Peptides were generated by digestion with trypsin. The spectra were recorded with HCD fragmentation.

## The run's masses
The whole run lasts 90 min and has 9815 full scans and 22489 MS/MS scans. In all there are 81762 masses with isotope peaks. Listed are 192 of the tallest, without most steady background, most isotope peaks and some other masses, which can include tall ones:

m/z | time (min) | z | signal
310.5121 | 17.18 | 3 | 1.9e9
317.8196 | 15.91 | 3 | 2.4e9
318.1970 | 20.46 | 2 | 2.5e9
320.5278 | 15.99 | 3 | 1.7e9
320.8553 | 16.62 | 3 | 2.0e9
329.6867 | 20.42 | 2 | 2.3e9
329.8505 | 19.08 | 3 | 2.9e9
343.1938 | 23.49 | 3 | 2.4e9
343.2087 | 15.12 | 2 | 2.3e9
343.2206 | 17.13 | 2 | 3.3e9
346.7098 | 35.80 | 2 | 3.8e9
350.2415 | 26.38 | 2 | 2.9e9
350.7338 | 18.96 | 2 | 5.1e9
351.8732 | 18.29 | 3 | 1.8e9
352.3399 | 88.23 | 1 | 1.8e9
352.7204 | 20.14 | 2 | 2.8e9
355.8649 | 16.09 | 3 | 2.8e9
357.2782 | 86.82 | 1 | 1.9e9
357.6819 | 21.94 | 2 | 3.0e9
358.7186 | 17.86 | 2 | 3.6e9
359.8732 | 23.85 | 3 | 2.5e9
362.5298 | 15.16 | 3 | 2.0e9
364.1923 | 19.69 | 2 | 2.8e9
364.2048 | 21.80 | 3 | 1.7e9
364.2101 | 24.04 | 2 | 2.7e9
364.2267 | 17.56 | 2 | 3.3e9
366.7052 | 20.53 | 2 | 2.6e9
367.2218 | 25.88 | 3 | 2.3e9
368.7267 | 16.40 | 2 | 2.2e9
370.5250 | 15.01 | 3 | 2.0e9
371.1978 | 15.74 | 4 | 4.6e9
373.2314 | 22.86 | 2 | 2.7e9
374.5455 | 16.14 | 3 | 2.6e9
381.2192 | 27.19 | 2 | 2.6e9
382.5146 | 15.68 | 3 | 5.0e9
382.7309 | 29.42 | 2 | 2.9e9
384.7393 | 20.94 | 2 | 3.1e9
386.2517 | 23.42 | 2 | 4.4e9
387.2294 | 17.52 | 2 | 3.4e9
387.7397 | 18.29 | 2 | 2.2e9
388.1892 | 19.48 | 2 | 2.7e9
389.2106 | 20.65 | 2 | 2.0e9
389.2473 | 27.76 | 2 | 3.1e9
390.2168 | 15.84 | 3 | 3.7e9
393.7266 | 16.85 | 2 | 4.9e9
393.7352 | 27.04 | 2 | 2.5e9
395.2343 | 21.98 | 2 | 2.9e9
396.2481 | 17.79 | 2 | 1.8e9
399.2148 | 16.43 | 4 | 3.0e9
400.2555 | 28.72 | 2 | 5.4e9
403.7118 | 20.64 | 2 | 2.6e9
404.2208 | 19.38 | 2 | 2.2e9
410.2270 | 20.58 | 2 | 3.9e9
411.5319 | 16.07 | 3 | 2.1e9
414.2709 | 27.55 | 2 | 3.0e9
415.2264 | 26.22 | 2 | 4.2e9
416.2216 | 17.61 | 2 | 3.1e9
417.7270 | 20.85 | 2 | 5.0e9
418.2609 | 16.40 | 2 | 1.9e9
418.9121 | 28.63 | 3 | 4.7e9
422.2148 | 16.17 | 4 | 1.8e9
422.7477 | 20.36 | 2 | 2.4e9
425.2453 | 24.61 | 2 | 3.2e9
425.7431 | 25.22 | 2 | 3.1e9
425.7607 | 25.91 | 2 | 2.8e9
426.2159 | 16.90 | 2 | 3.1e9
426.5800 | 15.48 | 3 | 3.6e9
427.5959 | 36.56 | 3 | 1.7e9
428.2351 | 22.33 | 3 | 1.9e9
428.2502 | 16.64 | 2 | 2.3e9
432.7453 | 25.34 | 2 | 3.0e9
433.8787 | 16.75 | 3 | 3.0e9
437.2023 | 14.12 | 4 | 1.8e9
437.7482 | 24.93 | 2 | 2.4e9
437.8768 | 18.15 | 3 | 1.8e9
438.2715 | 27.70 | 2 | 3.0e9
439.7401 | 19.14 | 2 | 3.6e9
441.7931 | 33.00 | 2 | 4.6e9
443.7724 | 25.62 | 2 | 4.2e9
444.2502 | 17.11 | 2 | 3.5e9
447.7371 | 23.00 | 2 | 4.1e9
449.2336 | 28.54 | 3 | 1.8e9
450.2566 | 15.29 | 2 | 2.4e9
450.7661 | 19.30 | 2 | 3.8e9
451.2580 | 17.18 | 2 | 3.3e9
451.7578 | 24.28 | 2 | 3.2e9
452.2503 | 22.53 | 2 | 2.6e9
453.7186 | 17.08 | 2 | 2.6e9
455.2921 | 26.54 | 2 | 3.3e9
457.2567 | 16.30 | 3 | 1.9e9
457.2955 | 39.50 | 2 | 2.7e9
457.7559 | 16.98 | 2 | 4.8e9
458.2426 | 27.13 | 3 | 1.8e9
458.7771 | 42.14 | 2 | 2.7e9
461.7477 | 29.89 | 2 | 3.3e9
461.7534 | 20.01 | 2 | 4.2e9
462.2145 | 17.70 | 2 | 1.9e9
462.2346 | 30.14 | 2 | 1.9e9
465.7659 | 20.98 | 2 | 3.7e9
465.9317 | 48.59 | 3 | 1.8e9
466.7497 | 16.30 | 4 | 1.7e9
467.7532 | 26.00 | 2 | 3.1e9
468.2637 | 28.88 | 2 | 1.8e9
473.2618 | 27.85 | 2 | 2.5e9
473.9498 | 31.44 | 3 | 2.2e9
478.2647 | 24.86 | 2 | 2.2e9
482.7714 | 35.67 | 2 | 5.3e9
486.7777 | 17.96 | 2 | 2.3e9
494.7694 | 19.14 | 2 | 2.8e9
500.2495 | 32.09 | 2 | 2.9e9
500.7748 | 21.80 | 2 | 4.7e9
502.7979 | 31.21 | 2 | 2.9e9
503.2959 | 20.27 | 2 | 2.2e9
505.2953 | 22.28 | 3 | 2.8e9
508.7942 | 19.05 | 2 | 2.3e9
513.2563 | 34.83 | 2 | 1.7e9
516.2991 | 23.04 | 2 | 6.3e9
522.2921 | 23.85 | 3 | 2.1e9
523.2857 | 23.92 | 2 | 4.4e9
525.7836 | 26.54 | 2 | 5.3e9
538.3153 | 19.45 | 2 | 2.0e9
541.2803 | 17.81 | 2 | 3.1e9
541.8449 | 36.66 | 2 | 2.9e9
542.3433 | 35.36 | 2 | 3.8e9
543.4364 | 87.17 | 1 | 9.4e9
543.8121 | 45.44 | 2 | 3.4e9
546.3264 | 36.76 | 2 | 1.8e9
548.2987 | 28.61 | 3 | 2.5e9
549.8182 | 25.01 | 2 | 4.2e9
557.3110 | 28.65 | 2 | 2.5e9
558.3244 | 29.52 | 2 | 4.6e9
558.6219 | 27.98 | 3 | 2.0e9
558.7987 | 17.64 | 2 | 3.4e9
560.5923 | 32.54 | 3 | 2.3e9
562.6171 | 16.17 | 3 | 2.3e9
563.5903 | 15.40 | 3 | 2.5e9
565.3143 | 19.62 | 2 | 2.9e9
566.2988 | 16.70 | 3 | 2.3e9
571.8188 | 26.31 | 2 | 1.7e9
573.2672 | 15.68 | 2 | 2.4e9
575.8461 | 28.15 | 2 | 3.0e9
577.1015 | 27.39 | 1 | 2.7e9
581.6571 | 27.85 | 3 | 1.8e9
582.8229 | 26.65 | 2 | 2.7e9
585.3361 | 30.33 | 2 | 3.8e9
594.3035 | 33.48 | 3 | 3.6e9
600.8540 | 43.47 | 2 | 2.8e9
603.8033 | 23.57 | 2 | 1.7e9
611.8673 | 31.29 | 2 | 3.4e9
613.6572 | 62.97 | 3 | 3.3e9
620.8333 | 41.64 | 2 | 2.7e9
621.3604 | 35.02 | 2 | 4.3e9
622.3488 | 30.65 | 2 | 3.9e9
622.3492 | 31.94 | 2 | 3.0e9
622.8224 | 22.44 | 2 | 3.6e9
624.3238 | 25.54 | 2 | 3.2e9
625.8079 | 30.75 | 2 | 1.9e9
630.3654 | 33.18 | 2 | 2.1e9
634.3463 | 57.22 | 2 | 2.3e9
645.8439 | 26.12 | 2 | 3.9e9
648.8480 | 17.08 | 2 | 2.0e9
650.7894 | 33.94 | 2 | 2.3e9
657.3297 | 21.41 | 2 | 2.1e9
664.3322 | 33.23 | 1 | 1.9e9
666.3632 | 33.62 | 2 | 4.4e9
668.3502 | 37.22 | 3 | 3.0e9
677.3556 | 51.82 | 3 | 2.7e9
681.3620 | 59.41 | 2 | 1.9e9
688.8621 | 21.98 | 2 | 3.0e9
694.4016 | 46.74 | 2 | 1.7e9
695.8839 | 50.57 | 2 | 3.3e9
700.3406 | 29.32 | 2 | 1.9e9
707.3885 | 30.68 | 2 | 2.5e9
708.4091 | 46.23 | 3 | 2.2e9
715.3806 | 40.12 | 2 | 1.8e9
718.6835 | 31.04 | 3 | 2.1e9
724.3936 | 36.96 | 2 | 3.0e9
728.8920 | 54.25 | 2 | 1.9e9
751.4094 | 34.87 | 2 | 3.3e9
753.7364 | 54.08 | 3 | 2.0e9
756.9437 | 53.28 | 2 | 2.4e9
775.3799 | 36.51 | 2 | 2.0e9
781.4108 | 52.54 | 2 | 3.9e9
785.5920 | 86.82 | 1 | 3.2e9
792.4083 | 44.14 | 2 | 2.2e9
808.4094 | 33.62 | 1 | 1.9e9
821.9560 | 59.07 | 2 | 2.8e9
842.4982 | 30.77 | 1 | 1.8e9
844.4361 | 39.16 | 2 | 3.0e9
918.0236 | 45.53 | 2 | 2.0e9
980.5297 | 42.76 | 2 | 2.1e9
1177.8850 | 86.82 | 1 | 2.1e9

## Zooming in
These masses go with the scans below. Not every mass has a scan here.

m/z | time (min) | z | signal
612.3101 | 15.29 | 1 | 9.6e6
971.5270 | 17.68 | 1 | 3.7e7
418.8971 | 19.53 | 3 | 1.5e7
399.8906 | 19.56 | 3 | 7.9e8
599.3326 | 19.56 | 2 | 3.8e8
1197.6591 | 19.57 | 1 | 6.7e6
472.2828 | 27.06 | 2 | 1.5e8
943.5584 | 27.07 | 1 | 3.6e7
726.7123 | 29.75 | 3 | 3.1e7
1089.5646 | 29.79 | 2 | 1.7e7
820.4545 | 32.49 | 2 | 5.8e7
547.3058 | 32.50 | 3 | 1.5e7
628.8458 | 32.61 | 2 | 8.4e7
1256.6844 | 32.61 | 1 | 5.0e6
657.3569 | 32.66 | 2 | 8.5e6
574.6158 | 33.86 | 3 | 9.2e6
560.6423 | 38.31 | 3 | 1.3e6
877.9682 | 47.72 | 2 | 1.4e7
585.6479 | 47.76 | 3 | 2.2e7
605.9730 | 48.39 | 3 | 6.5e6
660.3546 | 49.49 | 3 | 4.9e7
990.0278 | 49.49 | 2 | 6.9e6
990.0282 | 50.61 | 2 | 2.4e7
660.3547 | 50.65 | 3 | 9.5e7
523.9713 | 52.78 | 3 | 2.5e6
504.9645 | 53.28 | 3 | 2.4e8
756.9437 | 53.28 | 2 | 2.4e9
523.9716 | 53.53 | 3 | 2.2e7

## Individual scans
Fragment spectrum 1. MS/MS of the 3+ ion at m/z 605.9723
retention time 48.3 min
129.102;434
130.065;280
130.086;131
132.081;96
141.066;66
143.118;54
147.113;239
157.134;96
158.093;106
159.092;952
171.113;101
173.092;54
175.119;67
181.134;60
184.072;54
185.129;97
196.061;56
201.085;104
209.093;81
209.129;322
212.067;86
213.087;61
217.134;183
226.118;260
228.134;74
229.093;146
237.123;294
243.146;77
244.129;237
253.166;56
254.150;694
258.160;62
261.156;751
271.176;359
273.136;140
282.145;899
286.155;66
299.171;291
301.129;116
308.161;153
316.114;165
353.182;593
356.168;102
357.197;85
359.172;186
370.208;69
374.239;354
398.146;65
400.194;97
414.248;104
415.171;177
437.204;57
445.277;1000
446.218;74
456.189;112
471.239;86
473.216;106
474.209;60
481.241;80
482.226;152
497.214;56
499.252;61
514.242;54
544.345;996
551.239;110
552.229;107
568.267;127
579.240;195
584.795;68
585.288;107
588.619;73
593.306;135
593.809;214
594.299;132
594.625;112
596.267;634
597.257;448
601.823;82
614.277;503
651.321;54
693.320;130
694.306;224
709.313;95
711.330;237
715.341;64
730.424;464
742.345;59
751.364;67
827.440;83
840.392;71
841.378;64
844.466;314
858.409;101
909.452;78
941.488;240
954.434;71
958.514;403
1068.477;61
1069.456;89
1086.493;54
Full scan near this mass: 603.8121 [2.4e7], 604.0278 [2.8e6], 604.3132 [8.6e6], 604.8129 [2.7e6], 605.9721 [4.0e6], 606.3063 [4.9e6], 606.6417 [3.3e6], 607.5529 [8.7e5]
Ion assignments: 147.113 [y1] | 261.156 [y2] | 374.239 [y3] | 445.277 [y4] | 544.345 [y5] | 730.424 [y6] | 844.466 [y7] | 958.514 [y8] | 601.823 [y10²⁺] | 299.171 [b2] | 370.208 [b3] | 499.252 [b4] | 614.277 [b5] | 711.330 [b6] | 1086.493 [b9] | 129.102 [y1-H2O] | 130.086 [y1-NH3] | 243.146 [y2-H2O] | 244.129 [y2-NH3] | 827.440 [y7-NH3] | 941.488 [y8-NH3] | 593.306 [y10-NH3²⁺] | 715.341 [y12-NH3²⁺] | 282.145 [b2-NH3] | 353.182 [b3-NH3] | 481.241 [b4-H2O] | 482.226 [b4-NH3] | 596.267 [b5-H2O] | 597.257 [b5-NH3] | 693.320 [b6-H2O] | 694.306 [b6-NH3] | 840.392 [b7-H2O] | 841.378 [b7-NH3] | 954.434 [b8-H2O] | 1068.477 [b9-H2O] | 1069.456 [b9-NH3] | 158.093 [a1] | 271.176 [a2] | 143.118 [internal VA-CO] | 157.134 [internal LA-CO] | 171.113 [internal VA] | 173.092 [internal AE-CO] | 185.129 [internal LA] | 201.085 [internal AE] | 213.087 [internal DP] | 228.134 [internal LN] | 229.093 [internal NN] | 258.160 [internal WV-CO] | 273.136 [internal NW-CO] | 286.155 [internal WV] | 301.129 [internal NW] | 316.114 [internal AED] | 359.172 [internal PFN] | 400.194 [internal NWV] | 415.171 [internal NNW] | 473.216 [internal PFNN] | 514.242 [internal NNWV] | 159.092 [imm. W]
Sequence: [Carbamidomethyl]-QLAEDPFNNWVALNK
Estimated confidence: very low, 35%

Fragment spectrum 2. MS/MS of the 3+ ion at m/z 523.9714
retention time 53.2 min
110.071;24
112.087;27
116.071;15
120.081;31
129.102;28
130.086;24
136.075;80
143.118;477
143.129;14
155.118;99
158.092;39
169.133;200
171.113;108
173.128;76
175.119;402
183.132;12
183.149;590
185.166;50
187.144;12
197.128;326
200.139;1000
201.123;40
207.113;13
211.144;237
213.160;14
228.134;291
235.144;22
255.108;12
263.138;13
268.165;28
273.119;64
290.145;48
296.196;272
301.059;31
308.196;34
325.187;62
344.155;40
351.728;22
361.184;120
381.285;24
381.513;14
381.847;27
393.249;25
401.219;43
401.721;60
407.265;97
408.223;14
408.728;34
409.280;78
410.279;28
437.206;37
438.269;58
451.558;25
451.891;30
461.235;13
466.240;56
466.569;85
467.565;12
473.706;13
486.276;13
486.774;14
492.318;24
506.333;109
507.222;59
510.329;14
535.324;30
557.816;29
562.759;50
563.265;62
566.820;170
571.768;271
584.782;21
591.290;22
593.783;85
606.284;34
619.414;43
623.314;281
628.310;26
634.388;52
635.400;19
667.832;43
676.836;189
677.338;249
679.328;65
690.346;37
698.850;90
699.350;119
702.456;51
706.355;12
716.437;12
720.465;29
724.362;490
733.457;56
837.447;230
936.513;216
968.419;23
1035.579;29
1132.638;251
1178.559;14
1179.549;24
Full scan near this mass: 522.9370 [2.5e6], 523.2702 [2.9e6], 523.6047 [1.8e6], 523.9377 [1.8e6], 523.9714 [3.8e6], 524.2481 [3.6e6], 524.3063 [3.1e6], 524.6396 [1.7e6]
Ion assignments: 175.119 [y1] | 290.145 [y2] | 361.184 [y3] | 623.314 [y5] | 724.362 [y6] | 837.447 [y7] | 936.513 [y8] | 1035.579 [y9] | 1132.638 [y10] | 566.820 [y10²⁺] | 228.134 [b2] | 325.187 [b3] | 438.269 [b4] | 535.324 [b5] | 634.388 [b6] | 733.457 [b7] | 158.092 [y1-NH3] | 273.119 [y2-NH3] | 344.155 [y3-NH3] | 507.222 [y4-NH3] | 606.284 [y5-NH3] | 706.355 [y6-H2O] | 557.816 [y10-H2O²⁺] | 200.139 [a2] | 410.279 [a4] | 169.133 [internal PV-CO] | 173.128 [internal TV-CO] | 183.149 [internal LP-CO] | 185.166 [internal VI-CO] | 197.128 [internal PV] | 201.123 [internal TV] | 211.144 [internal LP] | 213.160 [internal VI] | 235.144 [internal VY-CO] | 263.138 [internal VY] | 296.196 [internal PVV] | 308.196 [internal PIP] | 407.265 [internal PIPV] | 409.280 [internal IPVV] | 506.333 [internal PIPVV] | 510.329 [internal PVVIT] | 619.414 [internal PIPVVI] | 112.087 [imm. R-NH3] | 136.075 [imm. Y]
Sequence: [Carbamidomethyl]-GLPIPVVITVYADR
Estimated confidence: medium, 70%

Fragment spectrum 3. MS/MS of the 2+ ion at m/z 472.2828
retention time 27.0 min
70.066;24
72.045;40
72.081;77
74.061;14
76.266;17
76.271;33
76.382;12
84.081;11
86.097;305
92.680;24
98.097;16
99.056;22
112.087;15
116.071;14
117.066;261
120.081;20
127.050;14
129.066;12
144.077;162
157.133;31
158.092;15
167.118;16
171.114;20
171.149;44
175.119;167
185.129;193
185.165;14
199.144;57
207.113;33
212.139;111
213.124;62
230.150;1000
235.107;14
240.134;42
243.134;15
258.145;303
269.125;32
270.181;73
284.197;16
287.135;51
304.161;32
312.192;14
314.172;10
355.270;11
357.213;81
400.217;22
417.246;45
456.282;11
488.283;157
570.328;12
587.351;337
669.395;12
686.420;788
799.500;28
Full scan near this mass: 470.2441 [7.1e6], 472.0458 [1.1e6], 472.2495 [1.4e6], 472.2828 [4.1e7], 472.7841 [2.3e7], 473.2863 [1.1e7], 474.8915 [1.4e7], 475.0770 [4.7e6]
Ion assignments: 175.119 [y1] | 304.161 [y2] | 417.246 [y3] | 488.283 [y4] | 587.351 [y5] | 686.420 [y6] | 799.500 [y7] | 258.145 [b2] | 357.213 [b3] | 456.282 [b4] | 158.092 [y1-NH3] | 287.135 [y2-NH3] | 400.217 [y3-NH3] | 570.328 [y5-NH3] | 669.395 [y6-NH3] | 240.134 [b2-H2O] | 117.066 [a1] | 230.150 [a2] | 157.133 [internal AI-CO] | 171.114 [internal VA] | 171.149 [internal VV-CO] | 185.129 [internal AI] | 199.144 [internal VV] | 243.134 [internal IE] | 270.181 [internal VVA] | 284.197 [internal VAI] | 314.172 [internal AIE] | 72.081 [imm. V] | 86.097 [imm. L/I] | 112.087 [imm. R-NH3]
Sequence: [Carbamidomethyl]-SIVVAIER
Estimated confidence: fairly high, 85%

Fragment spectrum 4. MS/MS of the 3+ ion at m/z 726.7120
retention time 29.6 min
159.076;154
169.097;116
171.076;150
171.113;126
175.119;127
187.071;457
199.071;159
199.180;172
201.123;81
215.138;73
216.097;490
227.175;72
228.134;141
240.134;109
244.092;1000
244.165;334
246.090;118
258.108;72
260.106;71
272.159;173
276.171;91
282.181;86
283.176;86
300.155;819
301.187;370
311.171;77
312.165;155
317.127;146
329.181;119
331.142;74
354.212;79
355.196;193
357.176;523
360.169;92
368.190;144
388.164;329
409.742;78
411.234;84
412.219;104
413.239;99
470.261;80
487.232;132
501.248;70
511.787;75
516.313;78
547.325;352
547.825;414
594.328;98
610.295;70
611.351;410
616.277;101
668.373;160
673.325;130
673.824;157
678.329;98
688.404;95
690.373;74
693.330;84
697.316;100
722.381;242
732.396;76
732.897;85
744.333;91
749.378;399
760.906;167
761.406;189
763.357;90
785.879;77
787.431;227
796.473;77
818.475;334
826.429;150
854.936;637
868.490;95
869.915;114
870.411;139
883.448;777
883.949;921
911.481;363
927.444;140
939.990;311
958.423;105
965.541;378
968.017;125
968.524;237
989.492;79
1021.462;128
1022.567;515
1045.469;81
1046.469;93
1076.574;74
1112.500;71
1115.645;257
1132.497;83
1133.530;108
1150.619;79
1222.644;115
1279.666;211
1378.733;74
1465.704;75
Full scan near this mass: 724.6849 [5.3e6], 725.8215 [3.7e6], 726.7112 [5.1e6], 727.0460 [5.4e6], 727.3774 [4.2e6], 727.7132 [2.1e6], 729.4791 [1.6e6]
Ion assignments: 301.187 [y2] | 668.373 [y6] | 796.473 [y7] | 1022.567 [y9] | 511.787 [y9²⁺] | 1150.619 [y10] | 1279.666 [y11] | 1378.733 [y12] | 760.906 [y14²⁺] | 826.429 [y15²⁺] | 854.936 [y16²⁺] | 883.448 [y17²⁺] | 939.990 [y18²⁺] | 187.071 [b2] | 300.155 [b3] | 413.239 [b4] | 470.261 [b5] | 283.176 [y2-H2O] | 411.234 [y3-H2O] | 412.219 [y3-NH3] | 159.076 [a2] | 272.159 [a3] | 228.134 [internal LGG] | 240.134 [internal PAA] | 246.090 [internal GGM] | 260.106 [internal GMA] | 317.127 [internal GGMA] | 331.142 [internal GMAA] | 355.196 [internal PEK] | 357.176 [internal VEQ] | 368.190 [internal PAAQ] | 594.328 [internal PEKPAA] | 761.406 [y14²⁺ iso1] | 883.949 [y17²⁺ iso1]
Sequence: GEILGGMAAVEQPEKPAAQPK[Carbamidomethyl]
Estimated confidence: very low, 35%
Other contenders: GEILGGMAAVEQPEK[Carbamidomethyl]PAAQPK, very low, 25%
Positional isomers that this scan does not fully resolve.

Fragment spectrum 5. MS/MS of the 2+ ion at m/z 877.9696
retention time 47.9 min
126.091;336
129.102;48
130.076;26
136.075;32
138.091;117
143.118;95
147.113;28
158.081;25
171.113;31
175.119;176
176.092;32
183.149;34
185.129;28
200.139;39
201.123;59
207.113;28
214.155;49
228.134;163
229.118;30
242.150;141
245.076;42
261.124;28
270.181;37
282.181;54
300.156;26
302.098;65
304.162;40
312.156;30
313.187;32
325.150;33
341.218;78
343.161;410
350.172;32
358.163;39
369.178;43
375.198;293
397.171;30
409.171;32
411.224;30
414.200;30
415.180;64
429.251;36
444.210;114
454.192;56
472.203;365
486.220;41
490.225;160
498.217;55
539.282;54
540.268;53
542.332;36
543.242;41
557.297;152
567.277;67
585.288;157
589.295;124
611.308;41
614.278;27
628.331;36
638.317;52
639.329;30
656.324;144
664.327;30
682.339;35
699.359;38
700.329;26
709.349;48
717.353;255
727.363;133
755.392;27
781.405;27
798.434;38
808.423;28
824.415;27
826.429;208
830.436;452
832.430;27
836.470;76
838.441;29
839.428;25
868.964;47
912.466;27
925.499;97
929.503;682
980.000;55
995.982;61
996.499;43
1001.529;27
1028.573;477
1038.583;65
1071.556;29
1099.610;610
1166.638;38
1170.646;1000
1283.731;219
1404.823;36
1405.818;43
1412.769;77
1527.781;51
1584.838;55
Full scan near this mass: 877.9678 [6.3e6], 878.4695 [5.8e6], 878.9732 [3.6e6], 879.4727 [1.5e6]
Ion assignments: 175.119 [y1] | 304.162 [y2] | 375.198 [y3] | 490.225 [y4] | 589.295 [y5] | 717.353 [y6] | 830.436 [y7] | 929.503 [y8] | 1028.573 [y9] | 1099.610 [y10] | 1170.646 [y11] | 1283.731 [y12] | 1412.769 [y13] | 228.134 [b2] | 343.161 [b3] | 472.203 [b4] | 585.288 [b5] | 656.324 [b6] | 727.363 [b7] | 826.429 [b8] | 925.499 [b9] | 1038.583 [b10] | 1166.638 [b11] | 700.329 [y6-NH3] | 755.392 [y14-H2O²⁺] | 325.150 [b3-H2O] | 454.192 [b4-H2O] | 567.277 [b5-H2O] | 638.317 [b6-H2O] | 709.349 [b7-H2O] | 808.423 [b8-H2O] | 143.118 [a1] | 200.139 [a2] | 444.210 [a4] | 557.297 [a5] | 628.331 [a6] | 798.434 [a8] | 868.964 [p-H2O²⁺] | 171.113 [internal AV] | 185.129 [internal IA] | 214.155 [internal LQ-CO] | 242.150 [internal LQ] | 245.076 [internal DE] | 270.181 [internal AVV] | 302.098 [internal GDE] | 341.218 [internal VLQ] | 358.163 [internal DEI] | 414.200 [internal QVDA] | 415.180 [internal GDEI] | 126.091 [imm. K(ac)-NH3]
Sequence: K[Acetyl]GDEIAAVVLQVDAER
Estimated confidence: fairly high, 90%

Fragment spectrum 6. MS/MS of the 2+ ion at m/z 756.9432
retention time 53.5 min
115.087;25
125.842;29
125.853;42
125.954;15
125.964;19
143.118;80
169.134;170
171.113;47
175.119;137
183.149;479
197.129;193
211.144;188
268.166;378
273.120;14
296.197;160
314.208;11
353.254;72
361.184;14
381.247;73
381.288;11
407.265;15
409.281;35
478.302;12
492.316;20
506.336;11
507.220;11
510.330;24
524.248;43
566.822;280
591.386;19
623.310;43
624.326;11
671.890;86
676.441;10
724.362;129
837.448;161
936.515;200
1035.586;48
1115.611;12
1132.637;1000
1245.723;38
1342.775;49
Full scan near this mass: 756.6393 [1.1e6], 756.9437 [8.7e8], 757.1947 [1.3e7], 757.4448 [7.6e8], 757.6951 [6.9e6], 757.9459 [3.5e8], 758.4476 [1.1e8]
Ion assignments: 175.119 [y1] | 361.184 [y3] | 524.248 [y4] | 623.310 [y5] | 724.362 [y6] | 837.448 [y7] | 936.515 [y8] | 1035.586 [y9] | 1132.637 [y10] | 566.822 [y10²⁺] | 1245.723 [y11] | 1342.775 [y12] | 671.890 [y12²⁺] | 171.113 [b2] | 268.166 [b3] | 381.247 [b4] | 478.302 [b5] | 676.441 [b7] | 273.120 [y2-NH3] | 507.220 [y4-NH3] | 1115.611 [y10-NH3] | 143.118 [a2] | 353.254 [a4] | 169.134 [internal PV-CO] | 183.149 [internal LP-CO] | 197.129 [internal PV] | 211.144 [internal LP] | 296.197 [internal PVV] | 314.208 [internal VIT] | 407.265 [internal PIPV] | 409.281 [internal IPVV] | 506.336 [internal PIPVV] | 510.330 [internal PVVIT]
Sequence: GLPIPVVITVYADR
Estimated confidence: high, 99%

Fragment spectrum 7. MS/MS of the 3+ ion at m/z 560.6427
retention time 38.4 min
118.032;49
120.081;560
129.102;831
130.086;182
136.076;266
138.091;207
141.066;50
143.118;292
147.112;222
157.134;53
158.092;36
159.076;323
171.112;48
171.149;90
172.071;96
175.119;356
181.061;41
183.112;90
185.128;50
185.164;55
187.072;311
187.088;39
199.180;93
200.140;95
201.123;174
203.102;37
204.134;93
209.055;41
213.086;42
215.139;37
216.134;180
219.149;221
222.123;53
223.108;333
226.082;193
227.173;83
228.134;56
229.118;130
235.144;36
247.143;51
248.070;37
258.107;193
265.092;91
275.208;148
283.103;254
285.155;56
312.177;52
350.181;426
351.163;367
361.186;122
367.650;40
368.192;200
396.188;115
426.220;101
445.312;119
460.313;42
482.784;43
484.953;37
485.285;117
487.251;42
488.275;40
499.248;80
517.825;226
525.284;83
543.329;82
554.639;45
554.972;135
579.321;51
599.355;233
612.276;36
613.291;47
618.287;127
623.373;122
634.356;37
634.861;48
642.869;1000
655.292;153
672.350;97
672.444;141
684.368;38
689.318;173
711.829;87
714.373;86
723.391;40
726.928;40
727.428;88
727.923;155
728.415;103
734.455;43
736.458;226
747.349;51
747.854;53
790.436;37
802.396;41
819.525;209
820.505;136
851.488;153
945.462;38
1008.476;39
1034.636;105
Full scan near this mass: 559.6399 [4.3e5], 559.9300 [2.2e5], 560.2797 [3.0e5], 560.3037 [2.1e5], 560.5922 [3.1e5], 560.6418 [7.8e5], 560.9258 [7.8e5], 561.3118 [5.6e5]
Ion assignments: 147.112 [y1] | 275.208 [y2] | 445.312 [y4] | 672.444 [y6] | 1034.636 [y9] | 517.825 [y9²⁺] | 599.355 [y10²⁺] | 642.869 [y11²⁺] | 727.923 [y13²⁺] | 226.082 [b2] | 283.103 [b3] | 396.188 [b4] | 1008.476 [b9] | 129.102 [y1-H2O] | 130.086 [y1-NH3] | 634.356 [y11-NH3²⁺] | 209.055 [b2-NH3] | 265.092 [b3-H2O] | 368.192 [a4] | 554.639 [p-H2O³⁺] | 554.972 [p-NH3³⁺] | 285.155 [internal NGI] | 120.081 [imm. F] | 136.076 [imm. Y] | 634.861 [y11-NH3²⁺ iso1]
Sequence: [Gln->pyro-Glu]-QNGISYSKFINGLKK
Estimated confidence: high, 99%

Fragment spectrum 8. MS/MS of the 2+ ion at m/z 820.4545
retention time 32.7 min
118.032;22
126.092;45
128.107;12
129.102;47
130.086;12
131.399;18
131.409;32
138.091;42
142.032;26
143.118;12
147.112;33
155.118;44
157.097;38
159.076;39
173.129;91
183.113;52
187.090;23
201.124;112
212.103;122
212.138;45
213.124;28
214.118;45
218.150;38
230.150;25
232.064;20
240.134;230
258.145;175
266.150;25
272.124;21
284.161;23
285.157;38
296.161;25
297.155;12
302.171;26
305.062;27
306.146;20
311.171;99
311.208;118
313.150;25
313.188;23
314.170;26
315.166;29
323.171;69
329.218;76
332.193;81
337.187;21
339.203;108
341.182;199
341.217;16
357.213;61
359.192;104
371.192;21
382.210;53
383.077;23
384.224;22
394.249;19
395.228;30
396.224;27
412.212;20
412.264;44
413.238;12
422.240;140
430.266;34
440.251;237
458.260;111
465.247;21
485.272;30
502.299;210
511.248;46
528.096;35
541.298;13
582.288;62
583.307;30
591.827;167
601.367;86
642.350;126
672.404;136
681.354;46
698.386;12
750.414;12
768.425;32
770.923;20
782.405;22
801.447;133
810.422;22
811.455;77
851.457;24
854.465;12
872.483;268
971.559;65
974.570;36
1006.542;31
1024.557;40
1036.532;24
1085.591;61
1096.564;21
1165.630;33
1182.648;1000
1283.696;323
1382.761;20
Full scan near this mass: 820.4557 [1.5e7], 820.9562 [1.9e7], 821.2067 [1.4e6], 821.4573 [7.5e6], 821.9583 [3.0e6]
Ion assignments: 147.112 [y1] | 218.150 [y2] | 332.193 [y3] | 502.299 [y4] | 601.367 [y5] | 672.404 [y6] | 801.447 [y7] | 872.483 [y8] | 971.559 [y9] | 1085.591 [y10] | 1182.648 [y11] | 591.827 [y11²⁺] | 1283.696 [y12] | 642.350 [y12²⁺] | 1382.761 [y13] | 770.923 [y15²⁺] | 157.097 [b2] | 258.145 [b3] | 357.213 [b4] | 458.260 [b5] | 768.425 [b8] | 130.086 [y1-NH3] | 201.124 [y2-NH3] | 315.166 [y3-NH3] | 485.272 [y4-NH3] | 854.465 [y8-H2O] | 1165.630 [y11-NH3] | 240.134 [b3-H2O] | 339.203 [b4-H2O] | 440.251 [b5-H2O] | 750.414 [b8-H2O] | 129.102 [a2] | 230.150 [a3] | 329.218 [a4] | 430.266 [a5] | 811.455 [p-H2O²⁺] | 159.076 [internal GT] | 212.103 [internal PN] | 214.118 [internal NV] | 272.124 [internal AEA] | 284.161 [internal TVT-H2O] | 285.157 [internal K[Acetyl]N] | 302.171 [internal TVT] | 311.171 [internal PNV] | 313.150 [internal TPN] | 341.217 [internal AVK[Acetyl]] | 359.192 [internal GTVT] | 371.192 [internal VAEA] | 382.210 [internal PNVA] | 384.224 [internal VK[Acetyl]N] | 511.248 [internal PNVAE] | 582.288 [internal PNVAEA] | 126.092 [imm. K(ac)-NH3] | 143.118 [imm. K(ac)]
Sequence: VGTVTPNVAEAVK[Acetyl]NAK
Estimated confidence: fairly high, 90%

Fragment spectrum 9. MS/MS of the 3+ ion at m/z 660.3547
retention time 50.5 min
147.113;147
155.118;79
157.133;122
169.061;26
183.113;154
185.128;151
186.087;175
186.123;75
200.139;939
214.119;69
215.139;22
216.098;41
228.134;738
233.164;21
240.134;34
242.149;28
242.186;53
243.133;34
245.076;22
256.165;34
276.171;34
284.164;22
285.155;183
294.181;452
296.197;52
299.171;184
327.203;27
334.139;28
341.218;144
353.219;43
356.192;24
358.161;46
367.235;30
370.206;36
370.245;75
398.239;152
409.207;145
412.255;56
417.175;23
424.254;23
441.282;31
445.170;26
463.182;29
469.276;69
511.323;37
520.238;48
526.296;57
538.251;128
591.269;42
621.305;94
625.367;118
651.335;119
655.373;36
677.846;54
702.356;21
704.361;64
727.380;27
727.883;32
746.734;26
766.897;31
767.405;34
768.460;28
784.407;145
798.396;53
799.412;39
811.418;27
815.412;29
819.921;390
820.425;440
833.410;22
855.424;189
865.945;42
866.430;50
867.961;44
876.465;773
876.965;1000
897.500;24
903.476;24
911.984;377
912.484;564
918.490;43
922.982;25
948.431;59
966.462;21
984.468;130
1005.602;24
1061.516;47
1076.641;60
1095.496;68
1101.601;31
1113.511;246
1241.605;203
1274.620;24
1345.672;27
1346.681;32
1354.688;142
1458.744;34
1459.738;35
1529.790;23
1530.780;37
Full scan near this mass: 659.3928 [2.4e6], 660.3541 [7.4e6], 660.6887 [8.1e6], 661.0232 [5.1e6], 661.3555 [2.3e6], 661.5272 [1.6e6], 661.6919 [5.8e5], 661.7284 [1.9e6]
Ion assignments: 147.113 [y1] | 294.181 [y2] | 409.207 [y3] | 538.251 [y4] | 651.335 [y5] | 798.396 [y6] | 855.424 [y7] | 984.468 [y8] | 1113.511 [y9] | 1241.605 [y10] | 621.305 [y10²⁺] | 1354.688 [y11] | 677.846 [y11²⁺] | 727.380 [y12²⁺] | 784.407 [y13²⁺] | 819.921 [y14²⁺] | 876.465 [y15²⁺] | 911.984 [y16²⁺] | 228.134 [b2] | 341.218 [b3] | 412.255 [b4] | 526.296 [b5] | 625.367 [b6] | 276.171 [y2-H2O] | 520.238 [y4-H2O] | 966.462 [y8-H2O] | 1095.496 [y9-H2O] | 903.476 [y16-NH3²⁺] | 200.139 [a2] | 157.133 [internal AI-CO] | 185.128 [internal AI] | 186.087 [internal AN] | 186.123 [internal NV-CO] | 214.119 [internal NV] | 215.139 [internal IE-CO] | 242.186 [internal LK] | 243.133 [internal IE] | 245.076 [internal ED] | 256.165 [internal AIA] | 285.155 [internal ANV] | 299.171 [internal IAN] | 327.203 [internal NVL] | 334.139 [internal EGF] | 358.161 [internal IED] | 370.206 [internal AIAN] | 398.239 [internal IANV] | 463.182 [internal EEGF] | 727.883 [y12²⁺ iso1] | 820.425 [y14²⁺ iso1] | 876.965 [y15²⁺ iso1] | 912.484 [y16²⁺ iso1]
Sequence: [Carbamidomethyl]-VAIANVLKEEGFIEDFK
Estimated confidence: fairly high, 90%

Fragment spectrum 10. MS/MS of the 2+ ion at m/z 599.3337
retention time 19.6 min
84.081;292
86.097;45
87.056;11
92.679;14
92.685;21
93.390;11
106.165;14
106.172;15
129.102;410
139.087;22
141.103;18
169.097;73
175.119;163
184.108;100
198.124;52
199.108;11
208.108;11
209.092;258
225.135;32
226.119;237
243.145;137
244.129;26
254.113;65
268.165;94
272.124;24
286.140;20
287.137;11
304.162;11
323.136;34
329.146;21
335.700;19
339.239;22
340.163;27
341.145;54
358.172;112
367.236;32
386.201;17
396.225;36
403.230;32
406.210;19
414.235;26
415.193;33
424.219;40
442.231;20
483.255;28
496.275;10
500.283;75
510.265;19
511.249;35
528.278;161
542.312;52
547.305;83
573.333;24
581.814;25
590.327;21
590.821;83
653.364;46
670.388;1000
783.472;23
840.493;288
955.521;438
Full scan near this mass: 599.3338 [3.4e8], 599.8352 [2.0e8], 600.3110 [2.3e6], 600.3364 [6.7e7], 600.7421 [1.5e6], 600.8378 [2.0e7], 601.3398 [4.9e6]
Ion assignments: 175.119 [y1] | 304.162 [y2] | 403.230 [y3] | 573.333 [y5] | 670.388 [y6] | 335.700 [y6²⁺] | 783.472 [y7] | 840.493 [y8] | 955.521 [y9] | 542.312 [y10²⁺] | 243.145 [b2] | 358.172 [b3] | 415.193 [b4] | 528.278 [b5] | 287.137 [y2-NH3] | 386.201 [y3-NH3] | 653.364 [y6-NH3] | 225.135 [b2-H2O] | 226.119 [b2-NH3] | 340.163 [b3-H2O] | 341.145 [b3-NH3] | 510.265 [b5-H2O] | 511.249 [b5-NH3] | 87.056 [a1] | 500.283 [a5] | 590.327 [p-H2O²⁺] | 590.821 [p-NH3²⁺] | 141.103 [internal PA-CO] | 169.097 [internal PA] | 244.129 [internal KD] | 268.165 [internal GIP] | 286.140 [internal DGI] | 367.236 [internal PAVV] | 414.235 [internal KDGI] | 496.275 [internal PAVVE] | 84.081 [imm. K-NH3] | 86.097 [imm. L/I]
Sequence: NKDGIPAVVER
Estimated confidence: high, 99%

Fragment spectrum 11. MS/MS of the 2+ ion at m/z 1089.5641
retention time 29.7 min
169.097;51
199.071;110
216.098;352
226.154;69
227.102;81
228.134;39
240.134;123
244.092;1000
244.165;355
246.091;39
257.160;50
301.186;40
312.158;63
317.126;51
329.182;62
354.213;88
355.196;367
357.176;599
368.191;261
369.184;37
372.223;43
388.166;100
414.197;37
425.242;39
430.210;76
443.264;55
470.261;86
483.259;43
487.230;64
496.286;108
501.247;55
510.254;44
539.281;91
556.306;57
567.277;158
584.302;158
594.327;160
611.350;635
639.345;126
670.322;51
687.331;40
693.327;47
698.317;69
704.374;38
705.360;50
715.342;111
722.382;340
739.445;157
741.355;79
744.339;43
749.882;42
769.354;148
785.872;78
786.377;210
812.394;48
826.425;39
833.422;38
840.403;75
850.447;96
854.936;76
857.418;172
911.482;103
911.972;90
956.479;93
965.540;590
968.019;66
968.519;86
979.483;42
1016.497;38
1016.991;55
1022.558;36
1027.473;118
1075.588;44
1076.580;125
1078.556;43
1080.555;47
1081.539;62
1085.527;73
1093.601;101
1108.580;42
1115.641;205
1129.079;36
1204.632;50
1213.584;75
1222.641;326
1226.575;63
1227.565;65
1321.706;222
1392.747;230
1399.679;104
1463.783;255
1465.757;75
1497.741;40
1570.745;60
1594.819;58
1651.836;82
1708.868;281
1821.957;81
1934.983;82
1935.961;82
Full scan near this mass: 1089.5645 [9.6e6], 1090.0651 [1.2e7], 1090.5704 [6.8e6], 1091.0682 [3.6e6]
Ion assignments: 244.165 [y2] | 372.223 [y3] | 443.264 [y4] | 611.350 [y6] | 739.445 [y7] | 965.540 [y9] | 1093.601 [y10] | 1222.641 [y11] | 1321.706 [y12] | 1392.747 [y13] | 1463.783 [y14] | 1594.819 [y15] | 1651.836 [y16] | 826.425 [y16²⁺] | 1708.868 [y17] | 854.936 [y17²⁺] | 1821.957 [y18] | 911.482 [y18²⁺] | 968.019 [y19²⁺] | 244.092 [b2] | 357.176 [b3] | 470.261 [b4] | 584.302 [b6] | 715.342 [b7] | 786.377 [b8] | 857.418 [b9] | 956.479 [b10] | 1085.527 [b11] | 1213.584 [b12] | 226.154 [y2-H2O] | 354.213 [y3-H2O] | 355.196 [y3-NH3] | 594.327 [y6-NH3] | 1075.588 [y10-H2O] | 1076.580 [y10-NH3] | 1204.632 [y11-H2O] | 216.098 [a2] | 329.182 [a3] | 556.306 [a6] | 1080.555 [p-H2O²⁺] | 169.097 [internal PA] | 227.102 [internal PE] | 228.134 [internal LGG] | 240.134 [internal PAA] | 246.091 [internal GGM] | 317.126 [internal GGMA] | 368.191 [internal PAAQ] | 483.259 [internal QPEK] | 968.519 [y19²⁺ iso1]
Sequence: GE[Carbamidomethyl]ILGGMAAVEQPEKPAAQPK
Estimated confidence: low, 50%
Other contenders: [Carbamidomethyl]-GEILGGMAAVEQPEKPAAQPK, very low, 15%
Positional isomers that this scan does not fully resolve.

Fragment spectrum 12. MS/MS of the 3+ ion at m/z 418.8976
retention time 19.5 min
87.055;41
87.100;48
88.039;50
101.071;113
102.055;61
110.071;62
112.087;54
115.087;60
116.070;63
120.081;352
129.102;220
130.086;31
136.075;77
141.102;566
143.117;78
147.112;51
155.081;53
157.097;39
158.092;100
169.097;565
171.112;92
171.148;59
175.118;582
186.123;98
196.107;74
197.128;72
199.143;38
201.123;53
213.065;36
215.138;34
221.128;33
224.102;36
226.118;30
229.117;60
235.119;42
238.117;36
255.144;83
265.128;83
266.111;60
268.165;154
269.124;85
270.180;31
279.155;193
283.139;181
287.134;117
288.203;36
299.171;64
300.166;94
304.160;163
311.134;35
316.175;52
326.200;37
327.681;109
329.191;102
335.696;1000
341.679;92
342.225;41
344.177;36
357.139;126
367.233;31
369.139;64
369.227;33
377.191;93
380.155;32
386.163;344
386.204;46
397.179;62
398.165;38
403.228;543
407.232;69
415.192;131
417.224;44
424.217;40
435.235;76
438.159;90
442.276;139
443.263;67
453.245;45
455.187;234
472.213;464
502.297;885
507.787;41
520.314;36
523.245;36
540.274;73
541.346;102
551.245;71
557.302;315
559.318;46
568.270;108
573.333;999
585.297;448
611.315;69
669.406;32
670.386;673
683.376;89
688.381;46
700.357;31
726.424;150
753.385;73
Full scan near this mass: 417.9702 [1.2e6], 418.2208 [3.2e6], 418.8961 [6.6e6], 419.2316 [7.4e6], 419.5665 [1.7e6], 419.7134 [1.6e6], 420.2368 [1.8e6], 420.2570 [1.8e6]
Ion assignments: 175.118 [y1] | 304.160 [y2] | 403.228 [y3] | 502.297 [y4] | 573.333 [y5] | 670.386 [y6] | 335.696 [y6²⁺] | 300.166 [b2] | 415.192 [b3] | 472.213 [b4] | 585.297 [b5] | 341.679 [b6²⁺] | 753.385 [b7] | 158.092 [y1-NH3] | 287.134 [y2-NH3] | 386.204 [y3-NH3] | 283.139 [b2-NH3] | 397.179 [b3-H2O] | 398.165 [b3-NH3] | 455.187 [b4-NH3] | 568.270 [b5-NH3] | 557.302 [a5] | 141.102 [internal PA-CO] | 143.117 [internal GI-CO] | 169.097 [internal PA] | 171.112 [internal GI] | 171.148 [internal VV-CO] | 199.143 [internal VV] | 201.123 [internal VE-CO] | 229.117 [internal VE] | 268.165 [internal GIP] | 270.180 [internal AVV] | 367.233 [internal PAVV] | 87.055 [imm. N] | 88.039 [imm. D] | 102.055 [imm. E] | 112.087 [imm. R-NH3]
Sequence: [Carbamidomethyl]-NKDGIPAVVER
Estimated confidence: low, 40%
Other contenders: NK[Carbamidomethyl]DGIPAVVER, very low, 30%
Positional isomers that this scan does not fully resolve.

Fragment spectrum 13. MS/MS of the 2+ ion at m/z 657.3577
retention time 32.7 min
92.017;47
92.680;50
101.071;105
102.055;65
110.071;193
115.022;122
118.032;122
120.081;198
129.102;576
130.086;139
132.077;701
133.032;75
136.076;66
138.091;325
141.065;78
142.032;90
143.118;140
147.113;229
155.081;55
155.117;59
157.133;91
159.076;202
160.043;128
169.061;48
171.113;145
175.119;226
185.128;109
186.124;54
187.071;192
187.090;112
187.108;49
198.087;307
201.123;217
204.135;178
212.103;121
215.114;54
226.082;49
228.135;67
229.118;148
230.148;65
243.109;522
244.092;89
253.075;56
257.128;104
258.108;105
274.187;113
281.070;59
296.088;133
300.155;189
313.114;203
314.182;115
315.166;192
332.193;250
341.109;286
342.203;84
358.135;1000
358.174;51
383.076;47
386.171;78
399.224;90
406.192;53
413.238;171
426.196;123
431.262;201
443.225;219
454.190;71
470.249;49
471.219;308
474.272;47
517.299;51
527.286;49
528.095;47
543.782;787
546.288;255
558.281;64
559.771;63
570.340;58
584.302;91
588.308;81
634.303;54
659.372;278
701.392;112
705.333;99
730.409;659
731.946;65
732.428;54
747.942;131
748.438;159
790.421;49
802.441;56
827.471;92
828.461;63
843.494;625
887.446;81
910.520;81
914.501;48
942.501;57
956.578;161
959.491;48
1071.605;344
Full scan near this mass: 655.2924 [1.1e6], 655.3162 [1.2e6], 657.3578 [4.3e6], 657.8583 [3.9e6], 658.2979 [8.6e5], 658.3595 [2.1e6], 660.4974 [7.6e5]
Ion assignments: 147.113 [y1] | 204.135 [y2] | 332.193 [y3] | 431.262 [y4] | 546.288 [y5] | 659.372 [y6] | 730.409 [y7] | 843.494 [y8] | 956.578 [y9] | 1071.605 [y10] | 243.109 [b2] | 358.135 [b3] | 471.219 [b4] | 584.302 [b5] | 129.102 [y1-H2O] | 130.086 [y1-NH3] | 186.124 [y2-H2O] | 187.108 [y2-NH3] | 314.182 [y3-H2O] | 315.166 [y3-NH3] | 226.082 [b2-NH3] | 341.109 [b3-NH3] | 454.190 [b4-NH3] | 215.114 [a2] | 443.225 [a4] | 300.155 [internal ALD] | 342.203 [internal DII] | 399.224 [internal ALDV] | 413.238 [internal DIIA] | 101.071 [imm. Q]
Sequence: [Carbamidomethyl]-GQDIIALDVQGK
Estimated confidence: medium, 70%

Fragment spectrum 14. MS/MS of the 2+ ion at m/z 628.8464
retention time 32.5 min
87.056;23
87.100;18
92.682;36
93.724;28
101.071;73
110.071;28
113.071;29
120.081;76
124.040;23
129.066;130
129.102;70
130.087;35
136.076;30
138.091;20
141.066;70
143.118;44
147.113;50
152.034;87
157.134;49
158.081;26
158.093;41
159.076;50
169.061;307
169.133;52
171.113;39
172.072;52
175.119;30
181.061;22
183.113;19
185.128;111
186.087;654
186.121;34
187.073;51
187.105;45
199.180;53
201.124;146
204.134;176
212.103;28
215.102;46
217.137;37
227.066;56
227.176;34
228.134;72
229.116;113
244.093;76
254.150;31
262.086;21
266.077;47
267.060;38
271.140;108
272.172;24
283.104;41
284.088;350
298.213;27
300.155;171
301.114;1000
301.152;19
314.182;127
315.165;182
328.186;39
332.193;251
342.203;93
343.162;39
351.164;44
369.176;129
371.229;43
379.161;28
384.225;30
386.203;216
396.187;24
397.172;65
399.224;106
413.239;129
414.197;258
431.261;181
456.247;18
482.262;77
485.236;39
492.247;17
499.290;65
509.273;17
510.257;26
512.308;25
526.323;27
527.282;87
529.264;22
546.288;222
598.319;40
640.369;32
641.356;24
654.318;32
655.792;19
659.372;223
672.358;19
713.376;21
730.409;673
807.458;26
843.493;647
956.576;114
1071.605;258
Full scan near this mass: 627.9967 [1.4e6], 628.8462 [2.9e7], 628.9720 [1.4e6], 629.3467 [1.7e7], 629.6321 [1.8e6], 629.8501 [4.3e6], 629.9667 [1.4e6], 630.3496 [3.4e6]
Ion assignments: 147.113 [y1] | 204.134 [y2] | 332.193 [y3] | 431.261 [y4] | 546.288 [y5] | 659.372 [y6] | 730.409 [y7] | 843.493 [y8] | 956.576 [y9] | 1071.605 [y10] | 186.087 [b2] | 301.114 [b3] | 414.197 [b4] | 527.282 [b5] | 598.319 [b6] | 129.102 [y1-H2O] | 130.087 [y1-NH3] | 187.105 [y2-NH3] | 314.182 [y3-H2O] | 315.165 [y3-NH3] | 529.264 [y5-NH3] | 641.356 [y6-H2O] | 713.376 [y7-NH3] | 169.061 [b2-NH3] | 283.104 [b3-H2O] | 284.088 [b3-NH3] | 396.187 [b4-H2O] | 397.172 [b4-NH3] | 509.273 [b5-H2O] | 510.257 [b5-NH3] | 158.093 [a2] | 386.203 [a4] | 499.290 [a5] | 157.134 [internal IA-CO] | 185.128 [internal IA] | 199.180 [internal II-CO] | 201.124 [internal DI-CO] | 215.102 [internal DV] | 227.176 [internal II] | 228.134 [internal VQ] | 229.116 [internal DI] | 244.093 [internal QD] | 298.213 [internal IIA] | 300.155 [internal ALD] | 328.186 [internal LDV] | 342.203 [internal DII] | 343.162 [internal DVQ] | 399.224 [internal ALDV] | 413.239 [internal DIIA] | 456.247 [internal LDVQ] | 101.071 [imm. Q]
Sequence: GQDIIALDVQGK
Estimated confidence: high, 99%

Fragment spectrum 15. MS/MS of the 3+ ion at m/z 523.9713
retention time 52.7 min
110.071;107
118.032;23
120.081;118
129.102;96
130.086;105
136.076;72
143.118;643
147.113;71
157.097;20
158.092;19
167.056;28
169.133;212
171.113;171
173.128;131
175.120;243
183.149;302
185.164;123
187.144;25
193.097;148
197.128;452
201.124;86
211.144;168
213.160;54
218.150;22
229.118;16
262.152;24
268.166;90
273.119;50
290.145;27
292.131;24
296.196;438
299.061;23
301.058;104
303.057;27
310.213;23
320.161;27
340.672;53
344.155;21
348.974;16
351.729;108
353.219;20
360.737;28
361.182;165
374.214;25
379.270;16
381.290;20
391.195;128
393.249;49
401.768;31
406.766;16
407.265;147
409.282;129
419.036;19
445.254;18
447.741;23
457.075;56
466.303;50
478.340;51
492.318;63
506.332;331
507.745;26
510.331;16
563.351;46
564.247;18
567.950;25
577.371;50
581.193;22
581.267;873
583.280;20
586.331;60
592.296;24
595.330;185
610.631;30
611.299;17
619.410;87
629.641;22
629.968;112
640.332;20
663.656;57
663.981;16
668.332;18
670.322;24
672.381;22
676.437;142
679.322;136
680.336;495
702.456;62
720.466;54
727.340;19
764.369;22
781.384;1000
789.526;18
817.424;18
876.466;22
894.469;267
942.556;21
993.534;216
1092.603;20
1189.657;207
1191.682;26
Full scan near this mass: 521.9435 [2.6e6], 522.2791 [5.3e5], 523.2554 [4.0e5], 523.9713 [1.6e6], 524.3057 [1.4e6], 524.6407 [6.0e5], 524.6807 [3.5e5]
Ion assignments: no assignments
Sequence: no peptide assigned

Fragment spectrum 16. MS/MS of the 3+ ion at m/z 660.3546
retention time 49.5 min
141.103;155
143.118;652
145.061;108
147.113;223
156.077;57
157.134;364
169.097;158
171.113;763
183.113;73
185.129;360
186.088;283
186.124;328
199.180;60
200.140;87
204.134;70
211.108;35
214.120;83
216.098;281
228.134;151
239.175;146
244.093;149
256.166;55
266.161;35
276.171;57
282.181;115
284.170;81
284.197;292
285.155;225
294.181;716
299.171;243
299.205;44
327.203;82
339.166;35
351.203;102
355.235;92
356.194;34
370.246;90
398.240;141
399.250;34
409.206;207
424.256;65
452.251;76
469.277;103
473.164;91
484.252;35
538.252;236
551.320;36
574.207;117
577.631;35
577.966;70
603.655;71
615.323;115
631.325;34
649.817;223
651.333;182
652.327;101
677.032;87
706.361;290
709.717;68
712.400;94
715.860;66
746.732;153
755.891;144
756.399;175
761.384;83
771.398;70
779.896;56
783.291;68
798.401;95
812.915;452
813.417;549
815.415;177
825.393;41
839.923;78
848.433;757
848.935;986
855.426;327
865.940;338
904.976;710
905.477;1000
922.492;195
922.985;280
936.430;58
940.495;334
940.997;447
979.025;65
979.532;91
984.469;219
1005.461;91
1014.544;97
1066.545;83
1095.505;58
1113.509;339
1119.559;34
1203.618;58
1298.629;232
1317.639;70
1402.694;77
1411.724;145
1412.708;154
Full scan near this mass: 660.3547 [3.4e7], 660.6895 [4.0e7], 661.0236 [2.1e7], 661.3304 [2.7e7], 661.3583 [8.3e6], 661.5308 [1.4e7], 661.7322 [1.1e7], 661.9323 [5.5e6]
Same precursor as scan 9. A modification may sit on another residue here, which would move the fragments between the two sites. Shared peaks include scan 9's y2, y3, y4, y5, y6, y7, y8 and y9.
Ion assignments: 147.113 [y1] | 294.181 [y2] | 409.206 [y3] | 538.252 [y4] | 651.333 [y5] | 798.401 [y6] | 855.426 [y7] | 984.469 [y8] | 1113.509 [y9] | 1298.629 [y10] | 649.817 [y10²⁺] | 1411.724 [y11] | 706.361 [y11²⁺] | 755.891 [y12²⁺] | 812.915 [y13²⁺] | 848.433 [y14²⁺] | 904.976 [y15²⁺] | 603.655 [y15³⁺] | 940.495 [y16²⁺] | 171.113 [b2] | 284.197 [b3] | 355.235 [b4] | 469.277 [b5] | 276.171 [y2-H2O] | 1095.505 [y9-H2O] | 839.923 [y14-NH3²⁺] | 452.251 [b5-NH3] | 551.320 [b6-NH3] | 712.400 [b13-H2O²⁺] | 143.118 [a2] | 157.134 [internal AI-CO] | 185.129 [internal AI] | 186.088 [internal AN] | 186.124 [internal NV-CO] | 214.120 [internal NV] | 256.166 [internal AIA] | 285.155 [internal ANV] | 299.171 [internal IAN] | 299.205 [internal LK[Carbamidomethyl]] | 327.203 [internal NVL] | 398.240 [internal IANV] | 756.399 [y12²⁺ iso1] | 813.417 [y13²⁺ iso1] | 848.935 [y14²⁺ iso1] | 905.477 [y15²⁺ iso1] | 940.997 [y16²⁺ iso1]
Sequence: VAIANVLK[Carbamidomethyl]EEGFIEDFK
Estimated confidence: fairly high, 90%

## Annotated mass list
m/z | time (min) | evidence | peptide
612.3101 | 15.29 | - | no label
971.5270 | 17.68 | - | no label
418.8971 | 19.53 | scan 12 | [Carbamidomethyl]-NKDGIPAVVER (only a guess)
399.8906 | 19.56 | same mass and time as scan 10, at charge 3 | NKDGIPAVVER
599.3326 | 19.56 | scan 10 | NKDGIPAVVER
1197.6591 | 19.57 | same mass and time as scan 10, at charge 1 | NKDGIPAVVER
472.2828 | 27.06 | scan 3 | [Carbamidomethyl]-SIVVAIER
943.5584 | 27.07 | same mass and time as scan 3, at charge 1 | [Carbamidomethyl]-SIVVAIER
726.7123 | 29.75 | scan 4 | GEILGGMAAVEQPEKPAAQPK[Carbamidomethyl] (only a guess)
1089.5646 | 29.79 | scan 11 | GE[Carbamidomethyl]ILGGMAAVEQPEKPAAQPK (uncertain)
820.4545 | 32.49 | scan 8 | VGTVTPNVAEAVK[Acetyl]NAK
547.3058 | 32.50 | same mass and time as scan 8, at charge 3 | VGTVTPNVAEAVK[Acetyl]NAK
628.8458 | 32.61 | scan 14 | GQDIIALDVQGK
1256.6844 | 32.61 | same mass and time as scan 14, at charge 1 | GQDIIALDVQGK
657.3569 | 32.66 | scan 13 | [Carbamidomethyl]-GQDIIALDVQGK (uncertain)
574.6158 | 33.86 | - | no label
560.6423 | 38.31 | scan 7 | [Gln->pyro-Glu]-QNGISYSKFINGLKK
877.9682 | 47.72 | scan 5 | K[Acetyl]GDEIAAVVLQVDAER
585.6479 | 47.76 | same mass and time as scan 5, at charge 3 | K[Acetyl]GDEIAAVVLQVDAER
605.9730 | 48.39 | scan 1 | [Carbamidomethyl]-QLAEDPFNNWVALNK (only a guess)
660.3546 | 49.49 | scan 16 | VAIANVLK[Carbamidomethyl]EEGFIEDFK
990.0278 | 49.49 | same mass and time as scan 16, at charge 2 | VAIANVLK[Carbamidomethyl]EEGFIEDFK
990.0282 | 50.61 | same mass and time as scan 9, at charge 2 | [Carbamidomethyl]-VAIANVLKEEGFIEDFK
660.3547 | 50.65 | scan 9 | [Carbamidomethyl]-VAIANVLKEEGFIEDFK
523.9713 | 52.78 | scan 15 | no label
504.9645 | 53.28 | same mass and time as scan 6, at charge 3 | GLPIPVVITVYADR
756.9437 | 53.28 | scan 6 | GLPIPVVITVYADR
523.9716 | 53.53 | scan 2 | [Carbamidomethyl]-GLPIPVVITVYADR (uncertain)